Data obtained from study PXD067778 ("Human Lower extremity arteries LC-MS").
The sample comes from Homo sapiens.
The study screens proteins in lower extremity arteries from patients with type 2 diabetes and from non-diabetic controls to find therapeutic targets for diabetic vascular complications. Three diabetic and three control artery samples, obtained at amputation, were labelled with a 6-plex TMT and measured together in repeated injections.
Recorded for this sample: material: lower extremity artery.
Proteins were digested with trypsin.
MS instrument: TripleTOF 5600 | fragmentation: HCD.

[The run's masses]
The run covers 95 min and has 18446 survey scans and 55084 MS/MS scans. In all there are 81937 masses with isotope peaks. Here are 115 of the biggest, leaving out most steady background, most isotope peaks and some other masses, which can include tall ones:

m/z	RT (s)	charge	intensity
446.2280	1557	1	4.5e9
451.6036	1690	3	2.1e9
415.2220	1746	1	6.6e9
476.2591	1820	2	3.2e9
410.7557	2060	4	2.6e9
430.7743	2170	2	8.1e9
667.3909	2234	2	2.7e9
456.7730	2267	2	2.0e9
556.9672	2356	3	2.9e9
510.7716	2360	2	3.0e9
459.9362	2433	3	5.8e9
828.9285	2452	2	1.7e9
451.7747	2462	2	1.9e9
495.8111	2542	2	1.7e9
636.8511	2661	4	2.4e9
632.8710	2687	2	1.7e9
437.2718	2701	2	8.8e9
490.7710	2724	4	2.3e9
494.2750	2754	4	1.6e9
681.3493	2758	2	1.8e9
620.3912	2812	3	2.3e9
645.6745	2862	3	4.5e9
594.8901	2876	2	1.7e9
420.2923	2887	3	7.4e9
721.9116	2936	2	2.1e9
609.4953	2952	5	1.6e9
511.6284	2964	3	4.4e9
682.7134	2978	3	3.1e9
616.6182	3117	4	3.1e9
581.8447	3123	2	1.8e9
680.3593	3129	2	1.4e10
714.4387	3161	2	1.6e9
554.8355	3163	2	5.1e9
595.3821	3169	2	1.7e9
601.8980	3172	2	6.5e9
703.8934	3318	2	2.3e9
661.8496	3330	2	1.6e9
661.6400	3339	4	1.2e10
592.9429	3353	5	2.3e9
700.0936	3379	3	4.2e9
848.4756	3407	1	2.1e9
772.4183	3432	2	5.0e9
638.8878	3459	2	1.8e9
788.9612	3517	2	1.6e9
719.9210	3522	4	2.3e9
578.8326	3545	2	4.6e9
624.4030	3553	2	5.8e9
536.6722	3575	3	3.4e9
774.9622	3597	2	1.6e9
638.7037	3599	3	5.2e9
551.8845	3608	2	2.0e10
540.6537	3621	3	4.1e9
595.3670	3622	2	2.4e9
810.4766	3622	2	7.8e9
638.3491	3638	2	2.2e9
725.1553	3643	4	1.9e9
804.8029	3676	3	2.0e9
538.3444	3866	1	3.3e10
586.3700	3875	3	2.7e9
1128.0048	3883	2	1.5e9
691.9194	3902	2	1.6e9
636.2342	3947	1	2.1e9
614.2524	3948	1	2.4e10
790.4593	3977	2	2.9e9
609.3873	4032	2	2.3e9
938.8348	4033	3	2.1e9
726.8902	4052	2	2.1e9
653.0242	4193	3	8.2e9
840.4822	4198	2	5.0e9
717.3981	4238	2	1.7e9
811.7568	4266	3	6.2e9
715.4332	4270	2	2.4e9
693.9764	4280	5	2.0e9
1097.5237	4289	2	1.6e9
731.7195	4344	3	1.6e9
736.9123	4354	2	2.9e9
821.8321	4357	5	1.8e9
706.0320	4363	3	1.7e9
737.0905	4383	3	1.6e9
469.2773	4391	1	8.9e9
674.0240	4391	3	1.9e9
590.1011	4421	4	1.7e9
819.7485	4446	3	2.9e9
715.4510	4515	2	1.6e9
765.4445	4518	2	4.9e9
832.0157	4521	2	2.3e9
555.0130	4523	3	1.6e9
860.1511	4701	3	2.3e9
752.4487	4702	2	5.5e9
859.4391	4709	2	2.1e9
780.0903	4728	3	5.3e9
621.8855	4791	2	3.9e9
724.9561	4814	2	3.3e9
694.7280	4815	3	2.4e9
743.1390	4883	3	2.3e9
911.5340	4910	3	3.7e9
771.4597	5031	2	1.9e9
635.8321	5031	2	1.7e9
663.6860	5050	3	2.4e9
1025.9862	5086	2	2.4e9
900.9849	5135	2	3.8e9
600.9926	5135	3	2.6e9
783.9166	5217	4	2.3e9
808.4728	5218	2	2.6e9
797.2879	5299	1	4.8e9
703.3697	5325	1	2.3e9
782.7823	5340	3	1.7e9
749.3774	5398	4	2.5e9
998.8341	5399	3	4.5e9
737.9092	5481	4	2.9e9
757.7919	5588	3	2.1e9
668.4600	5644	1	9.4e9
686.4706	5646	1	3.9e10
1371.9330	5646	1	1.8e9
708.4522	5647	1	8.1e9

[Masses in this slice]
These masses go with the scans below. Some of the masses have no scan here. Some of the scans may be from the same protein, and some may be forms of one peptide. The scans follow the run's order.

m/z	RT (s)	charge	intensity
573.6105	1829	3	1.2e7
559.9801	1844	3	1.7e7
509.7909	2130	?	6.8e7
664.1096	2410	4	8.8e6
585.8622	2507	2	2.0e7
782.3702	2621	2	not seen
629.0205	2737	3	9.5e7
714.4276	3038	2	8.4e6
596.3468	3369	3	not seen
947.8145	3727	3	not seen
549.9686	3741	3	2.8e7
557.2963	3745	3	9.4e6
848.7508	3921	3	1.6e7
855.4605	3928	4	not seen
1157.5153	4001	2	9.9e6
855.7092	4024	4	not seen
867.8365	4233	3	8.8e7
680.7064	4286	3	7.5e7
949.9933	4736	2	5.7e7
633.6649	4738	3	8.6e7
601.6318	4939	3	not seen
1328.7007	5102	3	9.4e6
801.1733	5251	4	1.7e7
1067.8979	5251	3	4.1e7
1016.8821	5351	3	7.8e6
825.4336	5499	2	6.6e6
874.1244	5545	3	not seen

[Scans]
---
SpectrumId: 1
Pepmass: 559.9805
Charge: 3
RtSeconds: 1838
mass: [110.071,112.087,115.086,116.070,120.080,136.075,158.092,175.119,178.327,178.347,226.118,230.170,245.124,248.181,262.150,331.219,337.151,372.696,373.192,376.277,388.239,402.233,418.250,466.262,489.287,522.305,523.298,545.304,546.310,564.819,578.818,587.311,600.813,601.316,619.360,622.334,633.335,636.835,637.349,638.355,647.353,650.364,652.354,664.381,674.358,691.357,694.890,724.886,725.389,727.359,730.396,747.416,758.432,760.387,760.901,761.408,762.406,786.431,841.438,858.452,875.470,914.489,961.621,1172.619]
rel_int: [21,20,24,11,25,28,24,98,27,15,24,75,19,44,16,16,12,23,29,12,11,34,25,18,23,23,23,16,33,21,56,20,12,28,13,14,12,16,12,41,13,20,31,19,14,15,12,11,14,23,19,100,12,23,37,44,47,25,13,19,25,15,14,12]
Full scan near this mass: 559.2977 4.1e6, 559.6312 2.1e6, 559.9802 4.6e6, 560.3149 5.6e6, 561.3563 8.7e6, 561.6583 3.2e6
Top candidate: (+229.16)-TSAGTRQPQFISR - 99%
From: Vitronectin (VTN, P04004)
Marked peaks:
747.416 → y6
175.119 → y1
230.170 → intact tag
578.818 → b9++
402.233 → b6++
546.310 → b4
652.354 → b10++
786.431 → b6-NH3
418.250 → b2
875.470 → y7
120.080 → imm. F
158.092 → y1-NH3
226.118 → int. QP
522.305 → y4
489.287 → b3
650.364 → y5
112.087 → imm. R-NH3
730.396 → y6-NH3
245.124 → y2-NH3
858.452 → y7-NH3
466.262 → b7++
331.219 → b1
262.150 → y2
914.489 → b7-NH3
674.358 → y12++
622.334 → y11-NH3++
619.360 → a5
647.353 → b5
633.335 → y5-NH3
1172.619 → y10-NH3

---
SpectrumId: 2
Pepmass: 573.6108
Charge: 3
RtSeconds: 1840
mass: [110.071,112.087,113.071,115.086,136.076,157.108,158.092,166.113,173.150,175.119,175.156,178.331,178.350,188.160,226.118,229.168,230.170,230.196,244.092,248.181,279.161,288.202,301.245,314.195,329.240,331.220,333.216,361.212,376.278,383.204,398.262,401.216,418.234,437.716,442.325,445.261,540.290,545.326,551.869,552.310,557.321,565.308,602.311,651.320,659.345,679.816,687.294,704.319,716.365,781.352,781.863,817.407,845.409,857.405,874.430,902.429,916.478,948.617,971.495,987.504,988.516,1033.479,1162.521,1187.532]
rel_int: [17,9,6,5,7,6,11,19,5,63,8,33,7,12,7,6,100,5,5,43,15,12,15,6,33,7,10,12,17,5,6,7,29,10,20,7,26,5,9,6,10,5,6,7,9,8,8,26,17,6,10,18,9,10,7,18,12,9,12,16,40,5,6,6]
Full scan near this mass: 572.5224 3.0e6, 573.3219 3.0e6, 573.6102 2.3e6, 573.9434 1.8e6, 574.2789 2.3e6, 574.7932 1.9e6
Top candidate: (+229.16)-MGPSGGEGMEPERR - 99%
From: LIM and SH3 domain protein 1 (LASP1, Q14847)
Marked peaks:
230.170 → intact tag
175.119 → y1
418.234 → b2
540.290 → y4-NH3
166.113 → y2++
902.429 → b8
817.407 → y6
716.365 → b6
279.161 → y4++
361.212 → b1
158.092 → y1-NH3
557.321 → y4
437.716 → y7++
333.216 → a1
857.405 → y7-NH3
845.409 → b7
112.087 → imm. R-NH3
659.345 → b5
679.816 → y13++
331.220 → y2
874.430 → y7
602.311 → b4
314.195 → y2-NH3
1162.521 → b10
157.108 → y1-H2O
1187.532 → y11-NH3
383.204 → int. PER
244.092 → int. GGE
1033.479 → b9

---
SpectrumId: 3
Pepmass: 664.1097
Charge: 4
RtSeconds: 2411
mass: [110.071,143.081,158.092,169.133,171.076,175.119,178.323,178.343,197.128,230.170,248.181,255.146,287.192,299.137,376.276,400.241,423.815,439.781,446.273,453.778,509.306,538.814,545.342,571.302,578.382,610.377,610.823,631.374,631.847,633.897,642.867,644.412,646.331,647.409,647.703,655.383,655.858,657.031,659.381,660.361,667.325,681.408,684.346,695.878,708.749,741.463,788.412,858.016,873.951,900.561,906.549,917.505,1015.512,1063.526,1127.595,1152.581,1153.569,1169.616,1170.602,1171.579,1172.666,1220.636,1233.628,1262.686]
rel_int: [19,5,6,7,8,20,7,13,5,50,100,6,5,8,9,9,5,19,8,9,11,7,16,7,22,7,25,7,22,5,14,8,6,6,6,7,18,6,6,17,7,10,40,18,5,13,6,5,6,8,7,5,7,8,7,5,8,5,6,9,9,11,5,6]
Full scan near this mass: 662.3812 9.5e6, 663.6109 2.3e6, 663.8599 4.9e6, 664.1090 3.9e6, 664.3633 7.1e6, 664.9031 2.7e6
Top candidate: none found

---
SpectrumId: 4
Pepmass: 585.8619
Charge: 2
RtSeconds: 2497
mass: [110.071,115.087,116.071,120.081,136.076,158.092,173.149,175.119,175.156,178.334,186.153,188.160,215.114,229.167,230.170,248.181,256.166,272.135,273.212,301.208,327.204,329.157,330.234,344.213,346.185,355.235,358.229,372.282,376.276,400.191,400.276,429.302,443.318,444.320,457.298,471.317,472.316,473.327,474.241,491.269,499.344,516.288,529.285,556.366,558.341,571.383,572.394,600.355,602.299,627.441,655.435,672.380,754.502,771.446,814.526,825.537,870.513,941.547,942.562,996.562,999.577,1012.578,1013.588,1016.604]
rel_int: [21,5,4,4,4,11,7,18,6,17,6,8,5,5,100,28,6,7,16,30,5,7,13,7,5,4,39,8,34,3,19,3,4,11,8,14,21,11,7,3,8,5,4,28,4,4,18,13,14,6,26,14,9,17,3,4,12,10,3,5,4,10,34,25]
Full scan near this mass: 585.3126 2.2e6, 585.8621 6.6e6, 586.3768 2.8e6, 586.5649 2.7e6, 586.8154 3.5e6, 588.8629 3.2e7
Top candidate: (+229.16)-AVVGVVAGGGR - 99%
From: Large ribosomal subunit protein uL2 (RPL8, P62917)
Marked peaks:
230.170 → intact tag
301.208 → b1
556.366 → b4
655.435 → b5
400.276 → b2
175.119 → y1
771.446 → y9
273.212 → a1
672.380 → y8
870.513 → y10
158.092 → y1-NH3
754.502 → b6
372.282 → a2
499.344 → b3
329.157 → y4-NH3
272.135 → y3-NH3
256.166 → int. VVG
627.441 → a5
346.185 → y4
215.114 → y2-NH3
327.204 → int. GVVA
516.288 → y6
825.537 → b7
355.235 → int. VVGV
400.191 → y5-NH3

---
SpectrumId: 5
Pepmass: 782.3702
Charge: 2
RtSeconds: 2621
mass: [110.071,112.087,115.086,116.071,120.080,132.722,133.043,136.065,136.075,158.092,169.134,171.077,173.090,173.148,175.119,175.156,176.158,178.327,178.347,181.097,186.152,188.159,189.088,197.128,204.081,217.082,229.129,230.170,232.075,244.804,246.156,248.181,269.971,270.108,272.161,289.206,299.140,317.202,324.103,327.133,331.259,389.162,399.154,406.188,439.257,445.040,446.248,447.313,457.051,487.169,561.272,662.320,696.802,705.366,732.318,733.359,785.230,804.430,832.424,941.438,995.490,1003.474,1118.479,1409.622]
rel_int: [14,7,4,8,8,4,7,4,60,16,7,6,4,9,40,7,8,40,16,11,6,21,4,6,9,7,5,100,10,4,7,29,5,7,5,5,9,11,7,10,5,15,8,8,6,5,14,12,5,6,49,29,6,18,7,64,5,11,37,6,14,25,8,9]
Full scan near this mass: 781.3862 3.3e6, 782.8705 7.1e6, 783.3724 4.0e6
Top candidate: (+229.16)-SEDTAVYYC(+57.02)AR - 99%
From: Immunoglobulin heavy variable 1-69D (IGHV1-69D, A0A0B4J2H0) (or a close relative)
Marked peaks:
230.170 → intact tag
733.359 → b5
136.075 → imm. Y
561.272 → b3
175.119 → y1
832.424 → b6
662.320 → b4
1003.474 → y8
705.366 → a5
158.092 → y1-NH3
389.162 → y3-NH3
446.248 → b2
995.490 → b7
804.430 → a6
317.202 → b1
232.075 → int. C(+57.02)A
327.133 → int. YY
204.081 → int. C(+57.02)A-CO
299.140 → int. YY-CO
1118.479 → y9
406.188 → y3
246.156 → y2
732.318 → y5
133.043 → imm. C(cam)
112.087 → imm. R-NH3
217.082 → int. DT
324.103 → int. YC(+57.02)
487.169 → int. YYC(+57.02)
272.161 → int. TAV
289.206 → a1
229.129 → y2-NH3
173.090 → int. TA
189.088 → int. DT-CO

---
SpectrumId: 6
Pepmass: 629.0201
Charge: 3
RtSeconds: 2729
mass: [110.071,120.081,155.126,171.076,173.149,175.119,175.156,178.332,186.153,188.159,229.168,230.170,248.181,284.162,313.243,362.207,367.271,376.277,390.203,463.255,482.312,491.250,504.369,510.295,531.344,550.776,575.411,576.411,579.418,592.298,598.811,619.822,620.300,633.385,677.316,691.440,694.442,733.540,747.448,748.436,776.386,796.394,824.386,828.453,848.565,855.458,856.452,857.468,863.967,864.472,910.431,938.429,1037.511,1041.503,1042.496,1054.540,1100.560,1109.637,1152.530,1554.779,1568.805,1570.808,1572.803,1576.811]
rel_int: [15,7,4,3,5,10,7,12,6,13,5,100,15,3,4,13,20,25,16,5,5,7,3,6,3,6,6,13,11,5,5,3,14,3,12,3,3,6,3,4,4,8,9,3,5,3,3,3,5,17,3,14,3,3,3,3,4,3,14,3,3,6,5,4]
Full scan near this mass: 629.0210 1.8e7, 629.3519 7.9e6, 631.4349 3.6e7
Top candidate: (+229.16)-C(+57.02)TEGFNVDK(+229.16)K(+229.16) - 99%
From: Vitronectin (VTN, P04004)
Marked peaks:
230.170 → intact tag
376.277 → y1
367.271 → y2++
390.203 → b1
1152.530 → b8
620.300 → b3
938.429 → b6
362.207 → a1
677.316 → b4
824.386 → b5
796.394 → a5
120.081 → imm. F
491.250 → b2
733.540 → y2
848.565 → y3
592.298 → a3
463.255 → a2
748.436 → y9++
633.385 → y7++
1037.511 → b7
910.431 → a6
531.344 → y5++

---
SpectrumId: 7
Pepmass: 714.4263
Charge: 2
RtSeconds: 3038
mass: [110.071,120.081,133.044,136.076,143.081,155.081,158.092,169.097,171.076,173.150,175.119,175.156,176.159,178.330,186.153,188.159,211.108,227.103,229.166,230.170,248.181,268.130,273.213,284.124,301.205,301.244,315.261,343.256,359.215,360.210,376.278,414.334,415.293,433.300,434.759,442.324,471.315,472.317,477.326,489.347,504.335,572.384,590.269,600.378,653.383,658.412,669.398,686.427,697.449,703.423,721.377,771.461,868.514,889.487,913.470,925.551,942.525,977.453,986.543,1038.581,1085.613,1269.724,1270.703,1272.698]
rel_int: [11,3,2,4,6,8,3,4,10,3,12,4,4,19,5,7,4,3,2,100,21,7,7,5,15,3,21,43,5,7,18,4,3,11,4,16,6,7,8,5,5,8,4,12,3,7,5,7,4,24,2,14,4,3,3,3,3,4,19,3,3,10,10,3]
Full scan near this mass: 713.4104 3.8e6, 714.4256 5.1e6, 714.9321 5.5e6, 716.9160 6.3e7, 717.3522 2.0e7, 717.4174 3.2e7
Top candidate: (+229.16)-LVPGEPETK(+229.16) - 90%
From: Sushi domain-containing protein 5 (SUSD5, O60279)
Marked peaks:
230.170 → intact tag
343.256 → b1
703.423 → y4
315.261 → a1
986.543 → y7
376.278 → y1
442.324 → b2
477.326 → y2
284.124 → int. PGE
414.334 → a2
889.487 → y6
1085.613 → y8

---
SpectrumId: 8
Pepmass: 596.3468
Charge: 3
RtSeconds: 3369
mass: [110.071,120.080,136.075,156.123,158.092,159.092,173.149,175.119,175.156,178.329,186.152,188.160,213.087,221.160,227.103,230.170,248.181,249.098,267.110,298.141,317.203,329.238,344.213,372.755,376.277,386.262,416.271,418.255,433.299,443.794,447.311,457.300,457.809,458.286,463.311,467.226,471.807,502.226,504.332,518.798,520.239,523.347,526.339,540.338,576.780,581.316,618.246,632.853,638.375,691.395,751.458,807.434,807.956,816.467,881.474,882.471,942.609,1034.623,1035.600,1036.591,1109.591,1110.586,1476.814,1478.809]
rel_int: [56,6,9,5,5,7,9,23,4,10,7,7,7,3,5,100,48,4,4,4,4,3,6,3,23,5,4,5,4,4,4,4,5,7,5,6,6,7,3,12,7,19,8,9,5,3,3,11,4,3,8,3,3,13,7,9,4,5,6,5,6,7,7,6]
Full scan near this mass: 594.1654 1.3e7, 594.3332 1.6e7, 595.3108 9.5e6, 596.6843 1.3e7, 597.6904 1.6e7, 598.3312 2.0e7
Top candidate: (+229.16)-NGK(+229.16)YDLDFK(+229.16) - 99%
From: Beta-enolase (ENO3, P13929)
Marked peaks:
230.170 → intact tag
376.277 → y1
523.347 → y2
518.798 → b5++
632.853 → b7++
136.075 → imm. Y
751.458 → y4
344.213 → b1
120.080 → imm. F
1036.591 → b5
638.375 → y3

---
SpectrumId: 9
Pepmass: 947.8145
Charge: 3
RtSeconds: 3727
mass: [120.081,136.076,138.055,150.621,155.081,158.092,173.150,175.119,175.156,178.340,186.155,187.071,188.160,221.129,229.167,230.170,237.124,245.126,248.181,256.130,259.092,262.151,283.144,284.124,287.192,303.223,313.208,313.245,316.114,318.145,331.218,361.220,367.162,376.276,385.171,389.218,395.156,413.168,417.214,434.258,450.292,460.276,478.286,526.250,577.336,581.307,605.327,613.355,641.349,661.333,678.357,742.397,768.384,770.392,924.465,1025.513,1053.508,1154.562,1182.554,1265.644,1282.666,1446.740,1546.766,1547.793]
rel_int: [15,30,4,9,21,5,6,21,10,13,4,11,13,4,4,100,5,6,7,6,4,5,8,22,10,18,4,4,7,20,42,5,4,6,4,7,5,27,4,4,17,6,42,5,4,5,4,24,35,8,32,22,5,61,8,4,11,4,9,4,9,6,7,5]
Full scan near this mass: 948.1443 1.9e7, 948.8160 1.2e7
Top candidate: (+229.16)-TFYEPGEEITYSC(+57.02)K(+229.16)PGYVSR - 99%
From: Beta-2-glycoprotein 1 (APOH, P02749)
Marked peaks:
230.170 → intact tag
770.392 → b4
478.286 → b2
331.218 → b1
641.349 → b3
678.357 → y6
136.076 → imm. Y
413.168 → int. EPGE
613.355 → a3
284.124 → int. EPG
742.397 → a4
155.081 → int. PG
175.119 → y1
318.145 → int. PGY
303.223 → a1
450.292 → a2
120.081 → imm. F
187.071 → int. GE
1053.508 → b7
1182.554 → b8
1282.666 → y9
924.465 → b6
661.333 → y6-NH3
316.114 → int. GEE
245.126 → y2-NH3
460.276 → b2-H2O
158.092 → y1-NH3
581.307 → y5
361.220 → y3
262.151 → y2
526.250 → int. PGEEI
1154.562 → a8
605.327 → int. SC(+57.02)K(+229.16)
259.092 → int. EE
1265.644 → y9-NH3
417.214 → int. PGYV
1025.513 → a7

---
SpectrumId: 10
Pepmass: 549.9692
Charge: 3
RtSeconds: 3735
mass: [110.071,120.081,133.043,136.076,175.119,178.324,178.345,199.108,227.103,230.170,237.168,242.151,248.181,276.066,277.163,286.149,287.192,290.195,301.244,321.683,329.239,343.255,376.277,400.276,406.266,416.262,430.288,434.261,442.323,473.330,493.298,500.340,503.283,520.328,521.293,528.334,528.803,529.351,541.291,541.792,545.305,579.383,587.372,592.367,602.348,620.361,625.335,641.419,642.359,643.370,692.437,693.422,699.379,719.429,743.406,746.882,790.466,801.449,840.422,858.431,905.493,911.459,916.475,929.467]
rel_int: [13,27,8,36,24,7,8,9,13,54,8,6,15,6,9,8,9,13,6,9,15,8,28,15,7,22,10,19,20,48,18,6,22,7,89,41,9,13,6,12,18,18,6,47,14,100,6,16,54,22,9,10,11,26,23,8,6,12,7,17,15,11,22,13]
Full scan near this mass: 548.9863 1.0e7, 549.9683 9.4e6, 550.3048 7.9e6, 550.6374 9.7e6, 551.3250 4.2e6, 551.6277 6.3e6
Top candidate: (+229.16)-GFSVVADTPELQR - 99%
From: LIM and SH3 domain protein 1 (LASP1, Q14847)
Marked peaks:
620.361 → b4
521.293 → b3
230.170 → intact tag
642.359 → y5
592.367 → a4
120.081 → imm. F
719.429 → b5
175.119 → y1
743.406 → y6
416.262 → y3
503.283 → b3-H2O
434.261 → b2
545.305 → y4
493.298 → a3
858.431 → y7
905.493 → b7
602.348 → b4-H2O
929.467 → y8
227.103 → int. PE
911.459 → y8-H2O
321.683 → y5++
287.192 → b1
199.108 → int. TP
286.149 → y2-NH3
406.266 → a2
840.422 → y7-H2O
242.151 → int. LQ
790.466 → b6
625.335 → y5-NH3

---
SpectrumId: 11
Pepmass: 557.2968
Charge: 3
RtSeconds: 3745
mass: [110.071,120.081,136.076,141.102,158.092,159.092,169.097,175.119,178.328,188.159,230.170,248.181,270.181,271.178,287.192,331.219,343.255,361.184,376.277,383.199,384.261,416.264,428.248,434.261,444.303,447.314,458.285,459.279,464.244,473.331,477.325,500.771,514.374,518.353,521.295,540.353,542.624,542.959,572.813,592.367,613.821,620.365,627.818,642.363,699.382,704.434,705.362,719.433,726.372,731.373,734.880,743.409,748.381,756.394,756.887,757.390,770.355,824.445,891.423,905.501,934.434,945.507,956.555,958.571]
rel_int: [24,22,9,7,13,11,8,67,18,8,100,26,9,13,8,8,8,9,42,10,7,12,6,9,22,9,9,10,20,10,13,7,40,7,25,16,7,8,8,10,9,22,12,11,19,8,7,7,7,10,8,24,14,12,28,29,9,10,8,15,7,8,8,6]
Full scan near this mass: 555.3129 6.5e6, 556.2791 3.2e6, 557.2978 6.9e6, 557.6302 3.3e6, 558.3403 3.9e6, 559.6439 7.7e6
Relative to scan 10, the neutral mass is about 21.98 Da heavier. Recurring here: that scan's b2, b3, b4, b5, y1, y3, y5 and y6.
Top candidate: (+229.16)-GFSVVADTPELQR and a sodium ion in place of a proton (+21.982 Da), position not fixed by the fragments - 90%
From: LIM and SH3 domain protein 1 (LASP1, Q14847)
Marked peaks:
230.170 → intact tag
175.119 → y1
521.295 → b3
743.409 → y6
620.365 → b4
120.081 → imm. F
158.092 → y1-NH3
416.264 → y3
642.363 → y5
592.367 → a4
434.261 → b2
270.181 → int. VVA
287.192 → b1
719.433 → b5
934.434 → y8-NH3
726.372 → y6-NH3

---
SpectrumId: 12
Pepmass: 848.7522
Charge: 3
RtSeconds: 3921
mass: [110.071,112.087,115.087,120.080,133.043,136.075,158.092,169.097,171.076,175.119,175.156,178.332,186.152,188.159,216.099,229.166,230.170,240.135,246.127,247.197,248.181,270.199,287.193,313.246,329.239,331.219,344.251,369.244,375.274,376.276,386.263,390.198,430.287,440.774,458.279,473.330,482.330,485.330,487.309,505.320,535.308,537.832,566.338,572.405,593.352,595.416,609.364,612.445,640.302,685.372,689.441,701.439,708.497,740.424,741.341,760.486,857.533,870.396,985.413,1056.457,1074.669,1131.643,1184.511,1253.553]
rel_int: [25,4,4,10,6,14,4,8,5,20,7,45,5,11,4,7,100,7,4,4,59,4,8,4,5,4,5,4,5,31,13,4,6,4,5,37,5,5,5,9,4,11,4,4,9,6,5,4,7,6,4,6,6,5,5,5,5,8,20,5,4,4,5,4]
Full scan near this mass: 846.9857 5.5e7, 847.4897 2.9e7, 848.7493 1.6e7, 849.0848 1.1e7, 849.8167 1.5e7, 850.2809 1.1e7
Top candidate: (+229.16)-C(+57.02)SYTEDAQC(+57.02)IDGTIEVPK(+229.16) - 99%
From: Beta-2-glycoprotein 1 (APOH, P02749)
Marked peaks:
230.170 → intact tag
473.330 → y2
376.276 → y1
985.413 → b6
136.075 → imm. Y
870.396 → b5
640.302 → b3
701.439 → y4
133.043 → imm. C(cam)
741.341 → b4
1056.457 → b7
1184.511 → b8
390.198 → b1
572.405 → y3
535.308 → y8-H2O++

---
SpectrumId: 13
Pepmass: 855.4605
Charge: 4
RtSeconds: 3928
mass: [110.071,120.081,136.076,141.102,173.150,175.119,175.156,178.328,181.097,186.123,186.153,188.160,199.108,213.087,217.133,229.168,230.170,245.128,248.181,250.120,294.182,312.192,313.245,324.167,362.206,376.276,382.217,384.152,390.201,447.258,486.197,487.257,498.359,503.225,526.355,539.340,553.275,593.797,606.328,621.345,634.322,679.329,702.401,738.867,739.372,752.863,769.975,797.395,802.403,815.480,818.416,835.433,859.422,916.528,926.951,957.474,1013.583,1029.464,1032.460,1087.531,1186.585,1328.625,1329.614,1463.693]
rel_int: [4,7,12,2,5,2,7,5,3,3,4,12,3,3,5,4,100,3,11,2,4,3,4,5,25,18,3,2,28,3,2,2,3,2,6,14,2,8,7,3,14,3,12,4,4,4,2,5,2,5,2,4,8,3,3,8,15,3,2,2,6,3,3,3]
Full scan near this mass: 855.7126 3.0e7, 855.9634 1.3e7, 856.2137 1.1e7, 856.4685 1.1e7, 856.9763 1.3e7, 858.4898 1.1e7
Top candidate: (+229.16)-C(+57.02)PFPSRPDNGFVNYPAK(+229.16)PTLYYK(+229.16) - 99%
From: Beta-2-glycoprotein 1 (APOH, P02749)
Marked peaks:
230.170 → intact tag
390.201 → b1
362.206 → a1
376.276 → y1
1013.583 → y6
634.322 → b3
539.340 → y2
136.076 → imm. Y
702.401 → y3
957.474 → b6-NH3
859.422 → b13++
593.797 → b8++
606.328 → a3
120.081 → imm. F
526.355 → int. PAK(+229.16)
1186.585 → b8
217.133 → int. PF-CO
815.480 → y4
294.182 → int. PTL-H2O
752.863 → b11++
916.528 → y5
199.108 → int. PT
181.097 → int. PT-H2O
312.192 → int. PTL
679.329 → b10++
245.128 → int. PF
213.087 → int. PD
487.257 → b2
802.403 → b12++
384.152 → int. PDNG
553.275 → int. PSRPD
769.975 → y9++
818.416 → b5

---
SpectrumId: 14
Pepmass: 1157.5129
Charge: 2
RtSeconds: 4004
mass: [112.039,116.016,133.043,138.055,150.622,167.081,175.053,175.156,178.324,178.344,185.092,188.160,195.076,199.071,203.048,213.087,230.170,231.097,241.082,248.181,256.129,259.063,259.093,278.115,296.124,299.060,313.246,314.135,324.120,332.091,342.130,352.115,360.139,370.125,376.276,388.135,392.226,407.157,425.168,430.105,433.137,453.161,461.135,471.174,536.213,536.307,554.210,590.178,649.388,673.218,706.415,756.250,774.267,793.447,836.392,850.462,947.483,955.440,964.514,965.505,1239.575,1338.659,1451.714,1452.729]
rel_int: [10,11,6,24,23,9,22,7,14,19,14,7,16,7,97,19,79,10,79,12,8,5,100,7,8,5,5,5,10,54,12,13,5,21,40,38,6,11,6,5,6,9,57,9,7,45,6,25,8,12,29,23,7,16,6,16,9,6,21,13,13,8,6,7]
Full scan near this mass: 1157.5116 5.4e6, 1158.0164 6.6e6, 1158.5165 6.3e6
Top candidate: (+42.01)-C(+57.02)EEETTALVC(+57.02)DNGSGLC(+57.02)K(+229.16) - 99%
From: Actin, gamma-enteric smooth muscle (ACTG2, P63267)
Marked peaks:
259.093 → int. EE
203.048 → b1
241.082 → int. EE-H2O
230.170 → intact tag
461.135 → b3
332.091 → b2
536.307 → y2
376.276 → y1
388.135 → int. EEE
706.415 → y4
590.178 → b4
175.053 → a1
370.125 → int. EEE-H2O
964.514 → y7
213.087 → int. ET-H2O
850.462 → y6
793.447 → y5
1239.575 → y9
673.218 → b5-H2O
342.130 → int. EET-H2O
231.097 → int. ET
947.483 → y7-NH3
649.388 → y3
1338.659 → y10
774.267 → b6-H2O
1452.729 → y11 iso1
133.043 → imm. C(cam)
1451.714 → y11
433.137 → a3
360.139 → int. EET

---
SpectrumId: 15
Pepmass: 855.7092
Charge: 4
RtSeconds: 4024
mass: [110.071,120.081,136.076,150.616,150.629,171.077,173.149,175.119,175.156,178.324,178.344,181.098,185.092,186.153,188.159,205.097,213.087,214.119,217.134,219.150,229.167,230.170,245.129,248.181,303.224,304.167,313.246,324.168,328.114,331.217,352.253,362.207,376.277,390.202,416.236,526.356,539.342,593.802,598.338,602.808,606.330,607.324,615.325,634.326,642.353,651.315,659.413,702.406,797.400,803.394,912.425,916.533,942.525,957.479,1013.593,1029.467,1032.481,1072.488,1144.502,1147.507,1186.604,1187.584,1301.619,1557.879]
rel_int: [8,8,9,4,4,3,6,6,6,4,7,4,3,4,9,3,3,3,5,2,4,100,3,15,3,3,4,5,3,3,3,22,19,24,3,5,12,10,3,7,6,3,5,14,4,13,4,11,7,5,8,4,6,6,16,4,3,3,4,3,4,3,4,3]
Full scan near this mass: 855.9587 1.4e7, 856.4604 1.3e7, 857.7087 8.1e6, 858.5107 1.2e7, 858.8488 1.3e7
Against scan 13, this peptide measures about 0.99 Da heavier. The peaks in common include scan 13's b3, b8, b8++, y1, y2, y3, y5 and y6.
Top candidate: (+229.16)-C(+57.02)PFPSRPDN(+0.98)GFVNYPAK(+229.16)PTLYYK(+229.16) - 90%
From: Beta-2-glycoprotein 1 (APOH, P02749)
Marked peaks:
230.170 → intact tag
390.202 → b1
362.207 → a1
376.277 → y1
1013.593 → y6
634.326 → b3
651.315 → b9++
539.342 → y2
702.406 → y3
593.802 → b8++
136.076 → imm. Y
120.081 → imm. F
957.479 → b6-NH3
606.330 → a3
526.356 → int. PAK(+229.16)
1301.619 → b9
1186.604 → b8
916.533 → y5
304.167 → int. GFV
328.114 → int. PDN(+0.98)

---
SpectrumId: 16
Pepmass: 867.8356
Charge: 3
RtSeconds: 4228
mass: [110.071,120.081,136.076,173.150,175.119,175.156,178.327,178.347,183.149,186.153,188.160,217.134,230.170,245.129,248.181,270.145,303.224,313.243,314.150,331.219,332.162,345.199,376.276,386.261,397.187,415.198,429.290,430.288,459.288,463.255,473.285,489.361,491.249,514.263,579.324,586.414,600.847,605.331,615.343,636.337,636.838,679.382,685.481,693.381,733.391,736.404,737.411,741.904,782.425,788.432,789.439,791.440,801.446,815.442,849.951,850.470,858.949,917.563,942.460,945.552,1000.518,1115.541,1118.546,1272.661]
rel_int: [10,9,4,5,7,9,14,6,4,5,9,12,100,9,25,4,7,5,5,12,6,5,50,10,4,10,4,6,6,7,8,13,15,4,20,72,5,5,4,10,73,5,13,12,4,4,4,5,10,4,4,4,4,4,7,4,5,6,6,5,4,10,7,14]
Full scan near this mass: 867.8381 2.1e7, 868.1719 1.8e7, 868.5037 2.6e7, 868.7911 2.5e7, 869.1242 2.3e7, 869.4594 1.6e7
Top candidate: (+229.16)-TC(+57.02)PK(+229.16)PDDLPFSTVVPLK(+229.16) - 99%
From: Beta-2-glycoprotein 1 (APOH, P02749)
Marked peaks:
230.170 → intact tag
636.838 → b7++
586.414 → y3
376.276 → y1
579.324 → b6++
491.249 → b2
1272.661 → b7
489.361 → y2
685.481 → y4
693.381 → b8++
217.134 → int. PF-CO
331.219 → b1
782.425 → int. PK(+229.16)PDD
245.129 → int. PF
120.081 → imm. F
473.285 → b4++
303.224 → a1
849.951 → b11-H2O++
463.255 → a2
332.162 → int. PFS
741.904 → b9++
314.150 → int. PFS-H2O
858.949 → b11++
733.391 → b9-NH3++
815.442 → b10++

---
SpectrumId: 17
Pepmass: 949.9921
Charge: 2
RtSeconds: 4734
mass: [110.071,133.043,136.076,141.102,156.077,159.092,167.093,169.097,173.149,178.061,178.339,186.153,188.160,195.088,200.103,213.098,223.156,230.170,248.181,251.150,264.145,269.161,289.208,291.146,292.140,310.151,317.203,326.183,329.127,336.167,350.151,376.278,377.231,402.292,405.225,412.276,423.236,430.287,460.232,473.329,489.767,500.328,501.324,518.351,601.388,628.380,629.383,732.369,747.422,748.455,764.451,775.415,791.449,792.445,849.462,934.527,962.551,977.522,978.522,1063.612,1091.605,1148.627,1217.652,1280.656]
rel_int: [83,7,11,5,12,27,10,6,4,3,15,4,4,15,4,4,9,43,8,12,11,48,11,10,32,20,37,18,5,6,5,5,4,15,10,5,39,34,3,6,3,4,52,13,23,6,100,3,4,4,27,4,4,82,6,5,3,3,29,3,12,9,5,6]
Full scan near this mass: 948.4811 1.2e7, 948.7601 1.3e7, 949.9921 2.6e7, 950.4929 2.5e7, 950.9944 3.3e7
Top candidate: (+229.16)-SIAQYWLGC(+57.02)PAPGHL - 99%
From: Vitronectin (VTN, P04004)
Marked peaks:
629.383 → b4
110.071 → imm. H
792.445 → b5
501.324 → b3
269.161 → y2
230.170 → intact tag
423.236 → y4
317.203 → b1
430.287 → b2
292.140 → int. PGH
978.522 → b6
159.092 → imm. W
764.451 → a5
601.388 → a4
326.183 → y3
195.088 → int. GH
402.292 → a2
251.150 → y2-H2O
1091.605 → b7
289.208 → a1
136.076 → imm. Y
405.225 → y4-H2O
167.093 → int. GH-CO
1148.627 → b8
133.043 → imm. C(cam)
169.097 → int. PA
473.329 → a3
329.127 → int. C(+57.02)PA
141.102 → int. PA-CO
350.151 → int. YW
412.276 → b2-H2O
775.415 → b5-NH3
200.103 → int. AQ
460.232 → int. PAPGH
1063.612 → a7

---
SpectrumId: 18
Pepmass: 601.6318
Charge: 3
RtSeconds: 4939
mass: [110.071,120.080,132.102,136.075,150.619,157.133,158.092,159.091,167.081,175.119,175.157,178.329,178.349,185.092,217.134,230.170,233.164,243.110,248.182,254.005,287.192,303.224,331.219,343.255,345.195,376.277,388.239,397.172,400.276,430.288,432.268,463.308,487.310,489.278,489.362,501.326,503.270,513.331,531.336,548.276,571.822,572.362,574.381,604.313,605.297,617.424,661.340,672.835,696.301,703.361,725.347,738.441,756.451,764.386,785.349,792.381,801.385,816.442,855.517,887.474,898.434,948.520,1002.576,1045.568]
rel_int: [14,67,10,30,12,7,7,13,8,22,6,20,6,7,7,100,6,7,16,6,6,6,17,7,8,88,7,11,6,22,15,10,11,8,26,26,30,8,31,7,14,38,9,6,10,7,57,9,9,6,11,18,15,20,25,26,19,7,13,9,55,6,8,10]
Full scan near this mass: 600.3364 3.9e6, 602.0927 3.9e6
Top candidate: (+229.16)-TGDTGMLPANYVEAI, carrying a sodium ion in place of a proton (+21.982 Da) at an undetermined site - 90%
From: LIM and SH3 domain protein 1 (LASP1, Q14847)
Marked peaks:
230.170 → intact tag
661.340 → b5
898.434 → y8
503.270 → b3
136.075 → imm. Y
792.381 → b6
764.386 → a6
801.385 → y7
331.219 → b1
132.102 → y1
696.301 → int. PANYVE(+21.98)
388.239 → b2
604.313 → b4
303.224 → a1

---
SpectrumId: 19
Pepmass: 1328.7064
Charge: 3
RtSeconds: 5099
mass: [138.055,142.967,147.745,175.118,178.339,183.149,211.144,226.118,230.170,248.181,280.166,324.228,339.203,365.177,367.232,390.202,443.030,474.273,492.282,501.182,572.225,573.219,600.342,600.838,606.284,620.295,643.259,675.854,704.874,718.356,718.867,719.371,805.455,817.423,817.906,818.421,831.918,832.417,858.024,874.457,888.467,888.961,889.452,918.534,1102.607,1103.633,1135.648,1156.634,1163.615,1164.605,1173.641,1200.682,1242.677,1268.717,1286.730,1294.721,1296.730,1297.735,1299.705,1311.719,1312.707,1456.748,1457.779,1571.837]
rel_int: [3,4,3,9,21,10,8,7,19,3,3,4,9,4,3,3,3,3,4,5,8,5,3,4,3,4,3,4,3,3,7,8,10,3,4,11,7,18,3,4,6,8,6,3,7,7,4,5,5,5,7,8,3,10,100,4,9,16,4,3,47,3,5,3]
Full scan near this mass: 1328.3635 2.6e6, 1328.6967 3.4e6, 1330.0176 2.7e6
Top candidate: (+229.16)-C(+57.02)TEEGK(+229.16)WSPELPVC(+57.02)APIIC(+57.02)PPPSIPTFATLR via the M+2 peak - 90%
From: Beta-2-glycoprotein 1 (APOH, P02749)
Marked peaks:
230.170 → intact tag
832.417 → b10++ iso1
1297.735 → y12 iso1
805.455 → y7
1296.730 → y12
175.118 → y1
888.961 → b11++ iso1
719.371 → b8++ iso1
718.867 → b8++
831.918 → b10++
1102.607 → y10
888.467 → b11++
1163.615 → b6
600.838 → y11++ iso1
620.295 → b3
1456.748 → y13
918.534 → y8
390.202 → b1
600.342 → y11++

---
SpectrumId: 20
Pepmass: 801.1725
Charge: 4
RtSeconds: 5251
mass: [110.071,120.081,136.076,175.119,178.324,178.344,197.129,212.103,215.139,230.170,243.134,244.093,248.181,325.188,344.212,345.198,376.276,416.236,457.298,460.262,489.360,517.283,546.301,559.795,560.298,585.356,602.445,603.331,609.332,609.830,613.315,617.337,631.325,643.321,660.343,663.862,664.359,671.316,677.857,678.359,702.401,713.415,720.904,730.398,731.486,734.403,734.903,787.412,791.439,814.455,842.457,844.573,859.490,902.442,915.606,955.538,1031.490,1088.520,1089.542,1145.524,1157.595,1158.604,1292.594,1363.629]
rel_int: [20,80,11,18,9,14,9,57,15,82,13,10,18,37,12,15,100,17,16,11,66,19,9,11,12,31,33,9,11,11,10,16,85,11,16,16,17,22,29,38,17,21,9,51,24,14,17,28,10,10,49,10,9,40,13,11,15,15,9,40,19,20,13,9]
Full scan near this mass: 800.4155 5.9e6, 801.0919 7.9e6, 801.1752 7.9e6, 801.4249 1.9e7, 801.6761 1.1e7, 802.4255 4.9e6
Top candidate: (+229.16)-DATNVGDEGGFAPNILENNEALELLK(+229.16) - 99%
From: Beta-enolase (ENO3, P13929)
Marked peaks:
376.276 → y1
631.325 → b4
230.170 → intact tag
120.081 → imm. F
489.360 → y2
212.103 → int. PN
730.398 → b5
902.442 → b7
1145.524 → b10
325.188 → int. PNI
602.445 → y3
787.412 → b6
731.486 → y4
517.283 → b3
702.401 → a5
416.236 → b2
1031.490 → b8
215.139 → int. LE-CO
1088.520 → b9
345.198 → b1
1292.594 → b11
243.134 → int. LE
915.606 → y6
955.538 → y15++
844.573 → y5
244.093 → int. EN
613.315 → b4-H2O
1363.629 → b12
603.331 → a4

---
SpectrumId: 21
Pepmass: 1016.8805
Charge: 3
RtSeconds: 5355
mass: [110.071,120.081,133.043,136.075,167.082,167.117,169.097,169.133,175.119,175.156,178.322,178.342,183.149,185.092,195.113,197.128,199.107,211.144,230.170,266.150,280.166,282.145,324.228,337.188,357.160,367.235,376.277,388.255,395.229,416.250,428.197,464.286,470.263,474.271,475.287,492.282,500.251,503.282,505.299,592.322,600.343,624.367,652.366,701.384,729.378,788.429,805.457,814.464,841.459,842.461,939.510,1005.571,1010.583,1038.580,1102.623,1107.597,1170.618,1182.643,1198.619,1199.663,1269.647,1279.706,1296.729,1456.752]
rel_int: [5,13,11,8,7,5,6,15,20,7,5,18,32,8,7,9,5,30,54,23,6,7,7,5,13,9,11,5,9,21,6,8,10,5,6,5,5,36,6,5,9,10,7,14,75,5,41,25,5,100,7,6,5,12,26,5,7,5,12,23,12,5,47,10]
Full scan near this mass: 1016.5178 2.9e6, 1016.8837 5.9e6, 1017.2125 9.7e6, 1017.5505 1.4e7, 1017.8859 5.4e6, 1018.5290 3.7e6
Top candidate: (+229.16)-WSPELPVC(+57.02)APIIC(+57.02)PPPSIPTFATLR - 99%
From: Beta-2-glycoprotein 1 (APOH, P02749)
Marked peaks:
842.461 → b5
729.378 → b4
230.170 → intact tag
1296.729 → y12
805.457 → y7
503.282 → b2
183.149 → int. LP-CO
211.144 → int. LP
1102.623 → y10
814.464 → a5
1199.663 → y11
416.250 → b1
175.119 → y1
169.133 → int. PV-CO
701.384 → a4
357.160 → int. PVC(+57.02)
120.081 → imm. F
1038.580 → b7
1198.619 → b8
1269.647 → b9
133.043 → imm. C(cam)
1456.752 → y13
197.128 → int. PV
395.229 → int. PPSI
185.092 → int. SP
939.510 → b6
282.145 → int. PPS
1170.618 → a8
167.082 → int. SP-H2O
195.113 → int. PP
324.228 → int. PII
428.197 → int. PVC(+57.02)A
1005.571 → y9
169.097 → int. AP
475.287 → a2
388.255 → a1
788.429 → y7-NH3
1010.583 → a7
1279.706 → y12-NH3
199.107 → int. PT
167.117 → int. PP-CO
1182.643 → y11-NH3
492.282 → int. PPPSI

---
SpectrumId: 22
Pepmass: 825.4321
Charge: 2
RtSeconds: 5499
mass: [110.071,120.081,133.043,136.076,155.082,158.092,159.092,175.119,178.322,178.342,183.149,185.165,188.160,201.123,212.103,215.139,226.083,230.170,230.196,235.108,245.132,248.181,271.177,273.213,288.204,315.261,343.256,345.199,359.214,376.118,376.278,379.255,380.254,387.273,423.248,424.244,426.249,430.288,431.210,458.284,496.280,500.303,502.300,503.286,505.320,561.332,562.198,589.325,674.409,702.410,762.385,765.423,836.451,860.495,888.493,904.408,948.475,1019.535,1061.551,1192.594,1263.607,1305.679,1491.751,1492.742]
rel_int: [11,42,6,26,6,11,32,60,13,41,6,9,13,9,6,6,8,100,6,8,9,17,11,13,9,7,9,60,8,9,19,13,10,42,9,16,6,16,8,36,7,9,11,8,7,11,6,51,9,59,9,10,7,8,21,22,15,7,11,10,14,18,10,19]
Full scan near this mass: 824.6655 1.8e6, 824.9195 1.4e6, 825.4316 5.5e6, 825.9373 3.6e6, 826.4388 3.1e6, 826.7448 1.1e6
Top candidate: (+229.16)-DLMLWMEDVIR - 99%
From: Spectrin beta chain, non-erythrocytic 1 (SPTBN1, Q01082)
Marked peaks:
230.170 → intact tag
345.199 → b1
175.119 → y1
702.410 → b4
589.325 → b3
387.273 → y3
458.284 → b2
159.092 → imm. W
888.493 → b5
1305.679 → y10
430.288 → a2
948.475 → y7
1263.607 → b8
271.177 → y2-NH3
502.300 → y4
158.092 → y1-NH3
1061.551 → y8
561.332 → a3
1192.594 → y9
288.204 → y2
762.385 → y6
376.118 → int. MED
245.132 → int. LM
860.495 → a5
1019.535 → b6
562.198 → int. WMED

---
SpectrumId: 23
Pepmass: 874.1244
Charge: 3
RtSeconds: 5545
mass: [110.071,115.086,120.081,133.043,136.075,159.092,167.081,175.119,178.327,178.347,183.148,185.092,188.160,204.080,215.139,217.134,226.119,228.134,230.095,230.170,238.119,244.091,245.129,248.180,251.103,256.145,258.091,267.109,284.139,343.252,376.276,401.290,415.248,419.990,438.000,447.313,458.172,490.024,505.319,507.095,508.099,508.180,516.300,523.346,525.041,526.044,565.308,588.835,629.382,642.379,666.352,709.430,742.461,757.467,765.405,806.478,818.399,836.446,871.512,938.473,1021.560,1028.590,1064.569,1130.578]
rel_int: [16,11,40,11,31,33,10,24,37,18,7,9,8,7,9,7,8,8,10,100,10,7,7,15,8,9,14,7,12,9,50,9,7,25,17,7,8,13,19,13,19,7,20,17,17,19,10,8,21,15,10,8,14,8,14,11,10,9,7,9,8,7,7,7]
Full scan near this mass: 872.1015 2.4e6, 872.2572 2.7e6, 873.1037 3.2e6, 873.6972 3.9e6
Top candidate: (+229.16)-GQTLLEGQPWMETYLQDILR - 90%
From: Collagen alpha-6(VI) chain (COL6A6, A6NMZ7)
Marked peaks:
230.170 → intact tag
159.092 → imm. W
136.075 → imm. Y
175.119 → y1
629.382 → b4
516.300 → b3
742.461 → b5
401.290 → y3
757.467 → y6
1021.560 → y8
871.512 → b6
415.248 → b2

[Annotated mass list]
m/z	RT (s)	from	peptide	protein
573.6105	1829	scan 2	(+229.16)-MGPSGGEGMEPERR	LASP1
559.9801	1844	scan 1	(+229.16)-TSAGTRQPQFISR	VTN
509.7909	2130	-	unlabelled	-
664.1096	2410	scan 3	unlabelled	-
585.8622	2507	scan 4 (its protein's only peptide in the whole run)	(+229.16)-AVVGVVAGGGR	RPL8 (rests on one peptide)
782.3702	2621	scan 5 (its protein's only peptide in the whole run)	(+229.16)-SEDTAVYYC(+57.02)AR	IGHV1-69D (or a close relative) (rests on one peptide)
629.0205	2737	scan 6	(+229.16)-C(+57.02)TEGFNVDK(+229.16)K(+229.16)	VTN
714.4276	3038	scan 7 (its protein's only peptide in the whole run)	(+229.16)-LVPGEPETK(+229.16)	SUSD5 (rests on one peptide)
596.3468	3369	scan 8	(+229.16)-NGK(+229.16)YDLDFK(+229.16)	ENO3
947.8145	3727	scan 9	(+229.16)-TFYEPGEEITYSC(+57.02)K(+229.16)PGYVSR	APOH
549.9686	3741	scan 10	(+229.16)-GFSVVADTPELQR	LASP1
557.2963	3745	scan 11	(+229.16)-GFSVVADTPELQR, carrying a sodium ion in place of a proton (+21.982 Da) at an undetermined site	LASP1
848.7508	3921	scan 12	(+229.16)-C(+57.02)SYTEDAQC(+57.02)IDGTIEVPK(+229.16)	APOH
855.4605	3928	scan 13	(+229.16)-C(+57.02)PFPSRPDNGFVNYPAK(+229.16)PTLYYK(+229.16)	APOH
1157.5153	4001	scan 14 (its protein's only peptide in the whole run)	(+42.01)-C(+57.02)EEETTALVC(+57.02)DNGSGLC(+57.02)K(+229.16)	ACTG2 (rests on one peptide)
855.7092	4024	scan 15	(+229.16)-C(+57.02)PFPSRPDN(+0.98)GFVNYPAK(+229.16)PTLYYK(+229.16)	APOH
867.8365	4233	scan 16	(+229.16)-TC(+57.02)PK(+229.16)PDDLPFSTVVPLK(+229.16)	APOH
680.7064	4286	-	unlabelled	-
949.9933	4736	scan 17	(+229.16)-SIAQYWLGC(+57.02)PAPGHL	VTN
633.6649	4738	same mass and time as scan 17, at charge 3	(+229.16)-SIAQYWLGC(+57.02)PAPGHL	VTN
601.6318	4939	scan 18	(+229.16)-TGDTGMLPANYVEAI, carrying a sodium ion in place of a proton (+21.982 Da) at an undetermined site	LASP1
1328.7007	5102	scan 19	(+229.16)-C(+57.02)TEEGK(+229.16)WSPELPVC(+57.02)APIIC(+57.02)PPPSIPTFATLR via the M+2 peak	APOH
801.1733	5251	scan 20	(+229.16)-DATNVGDEGGFAPNILENNEALELLK(+229.16)	ENO3
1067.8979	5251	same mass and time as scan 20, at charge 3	(+229.16)-DATNVGDEGGFAPNILENNEALELLK(+229.16)	ENO3
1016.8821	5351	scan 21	(+229.16)-WSPELPVC(+57.02)APIIC(+57.02)PPPSIPTFATLR	APOH
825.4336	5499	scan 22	(+229.16)-DLMLWMEDVIR	SPTBN1
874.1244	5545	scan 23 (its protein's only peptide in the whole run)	(+229.16)-GQTLLEGQPWMETYLQDILR	COL6A6 (rests on one peptide)

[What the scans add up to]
- Scans 1, 6 and 17: 3 peptides of Vitronectin (VTN, P04004). These scans cover residues 28-37, 325-337 and 464-478 of its 478 residues.
- Scans 2, 10, 11 and 18: 3 peptides of LIM and SH3 domain protein 1 (LASP1, Q14847). These scans cover residues 97-109, 131-144 and 247-261 of its 261 residues.
- Scans 8 and 20: 2 peptides of Beta-enolase (ENO3, P13929). These scans cover residues 203-228 and 254-262 of its 434 residues.
- Scans 9, 12, 13, 15, 16, 19 and 21: 6 peptides of Beta-2-glycoprotein 1 (APOH, P02749). These scans cover residues 22-58, 124-154, 205-227 and 307-324 of its 345 residues.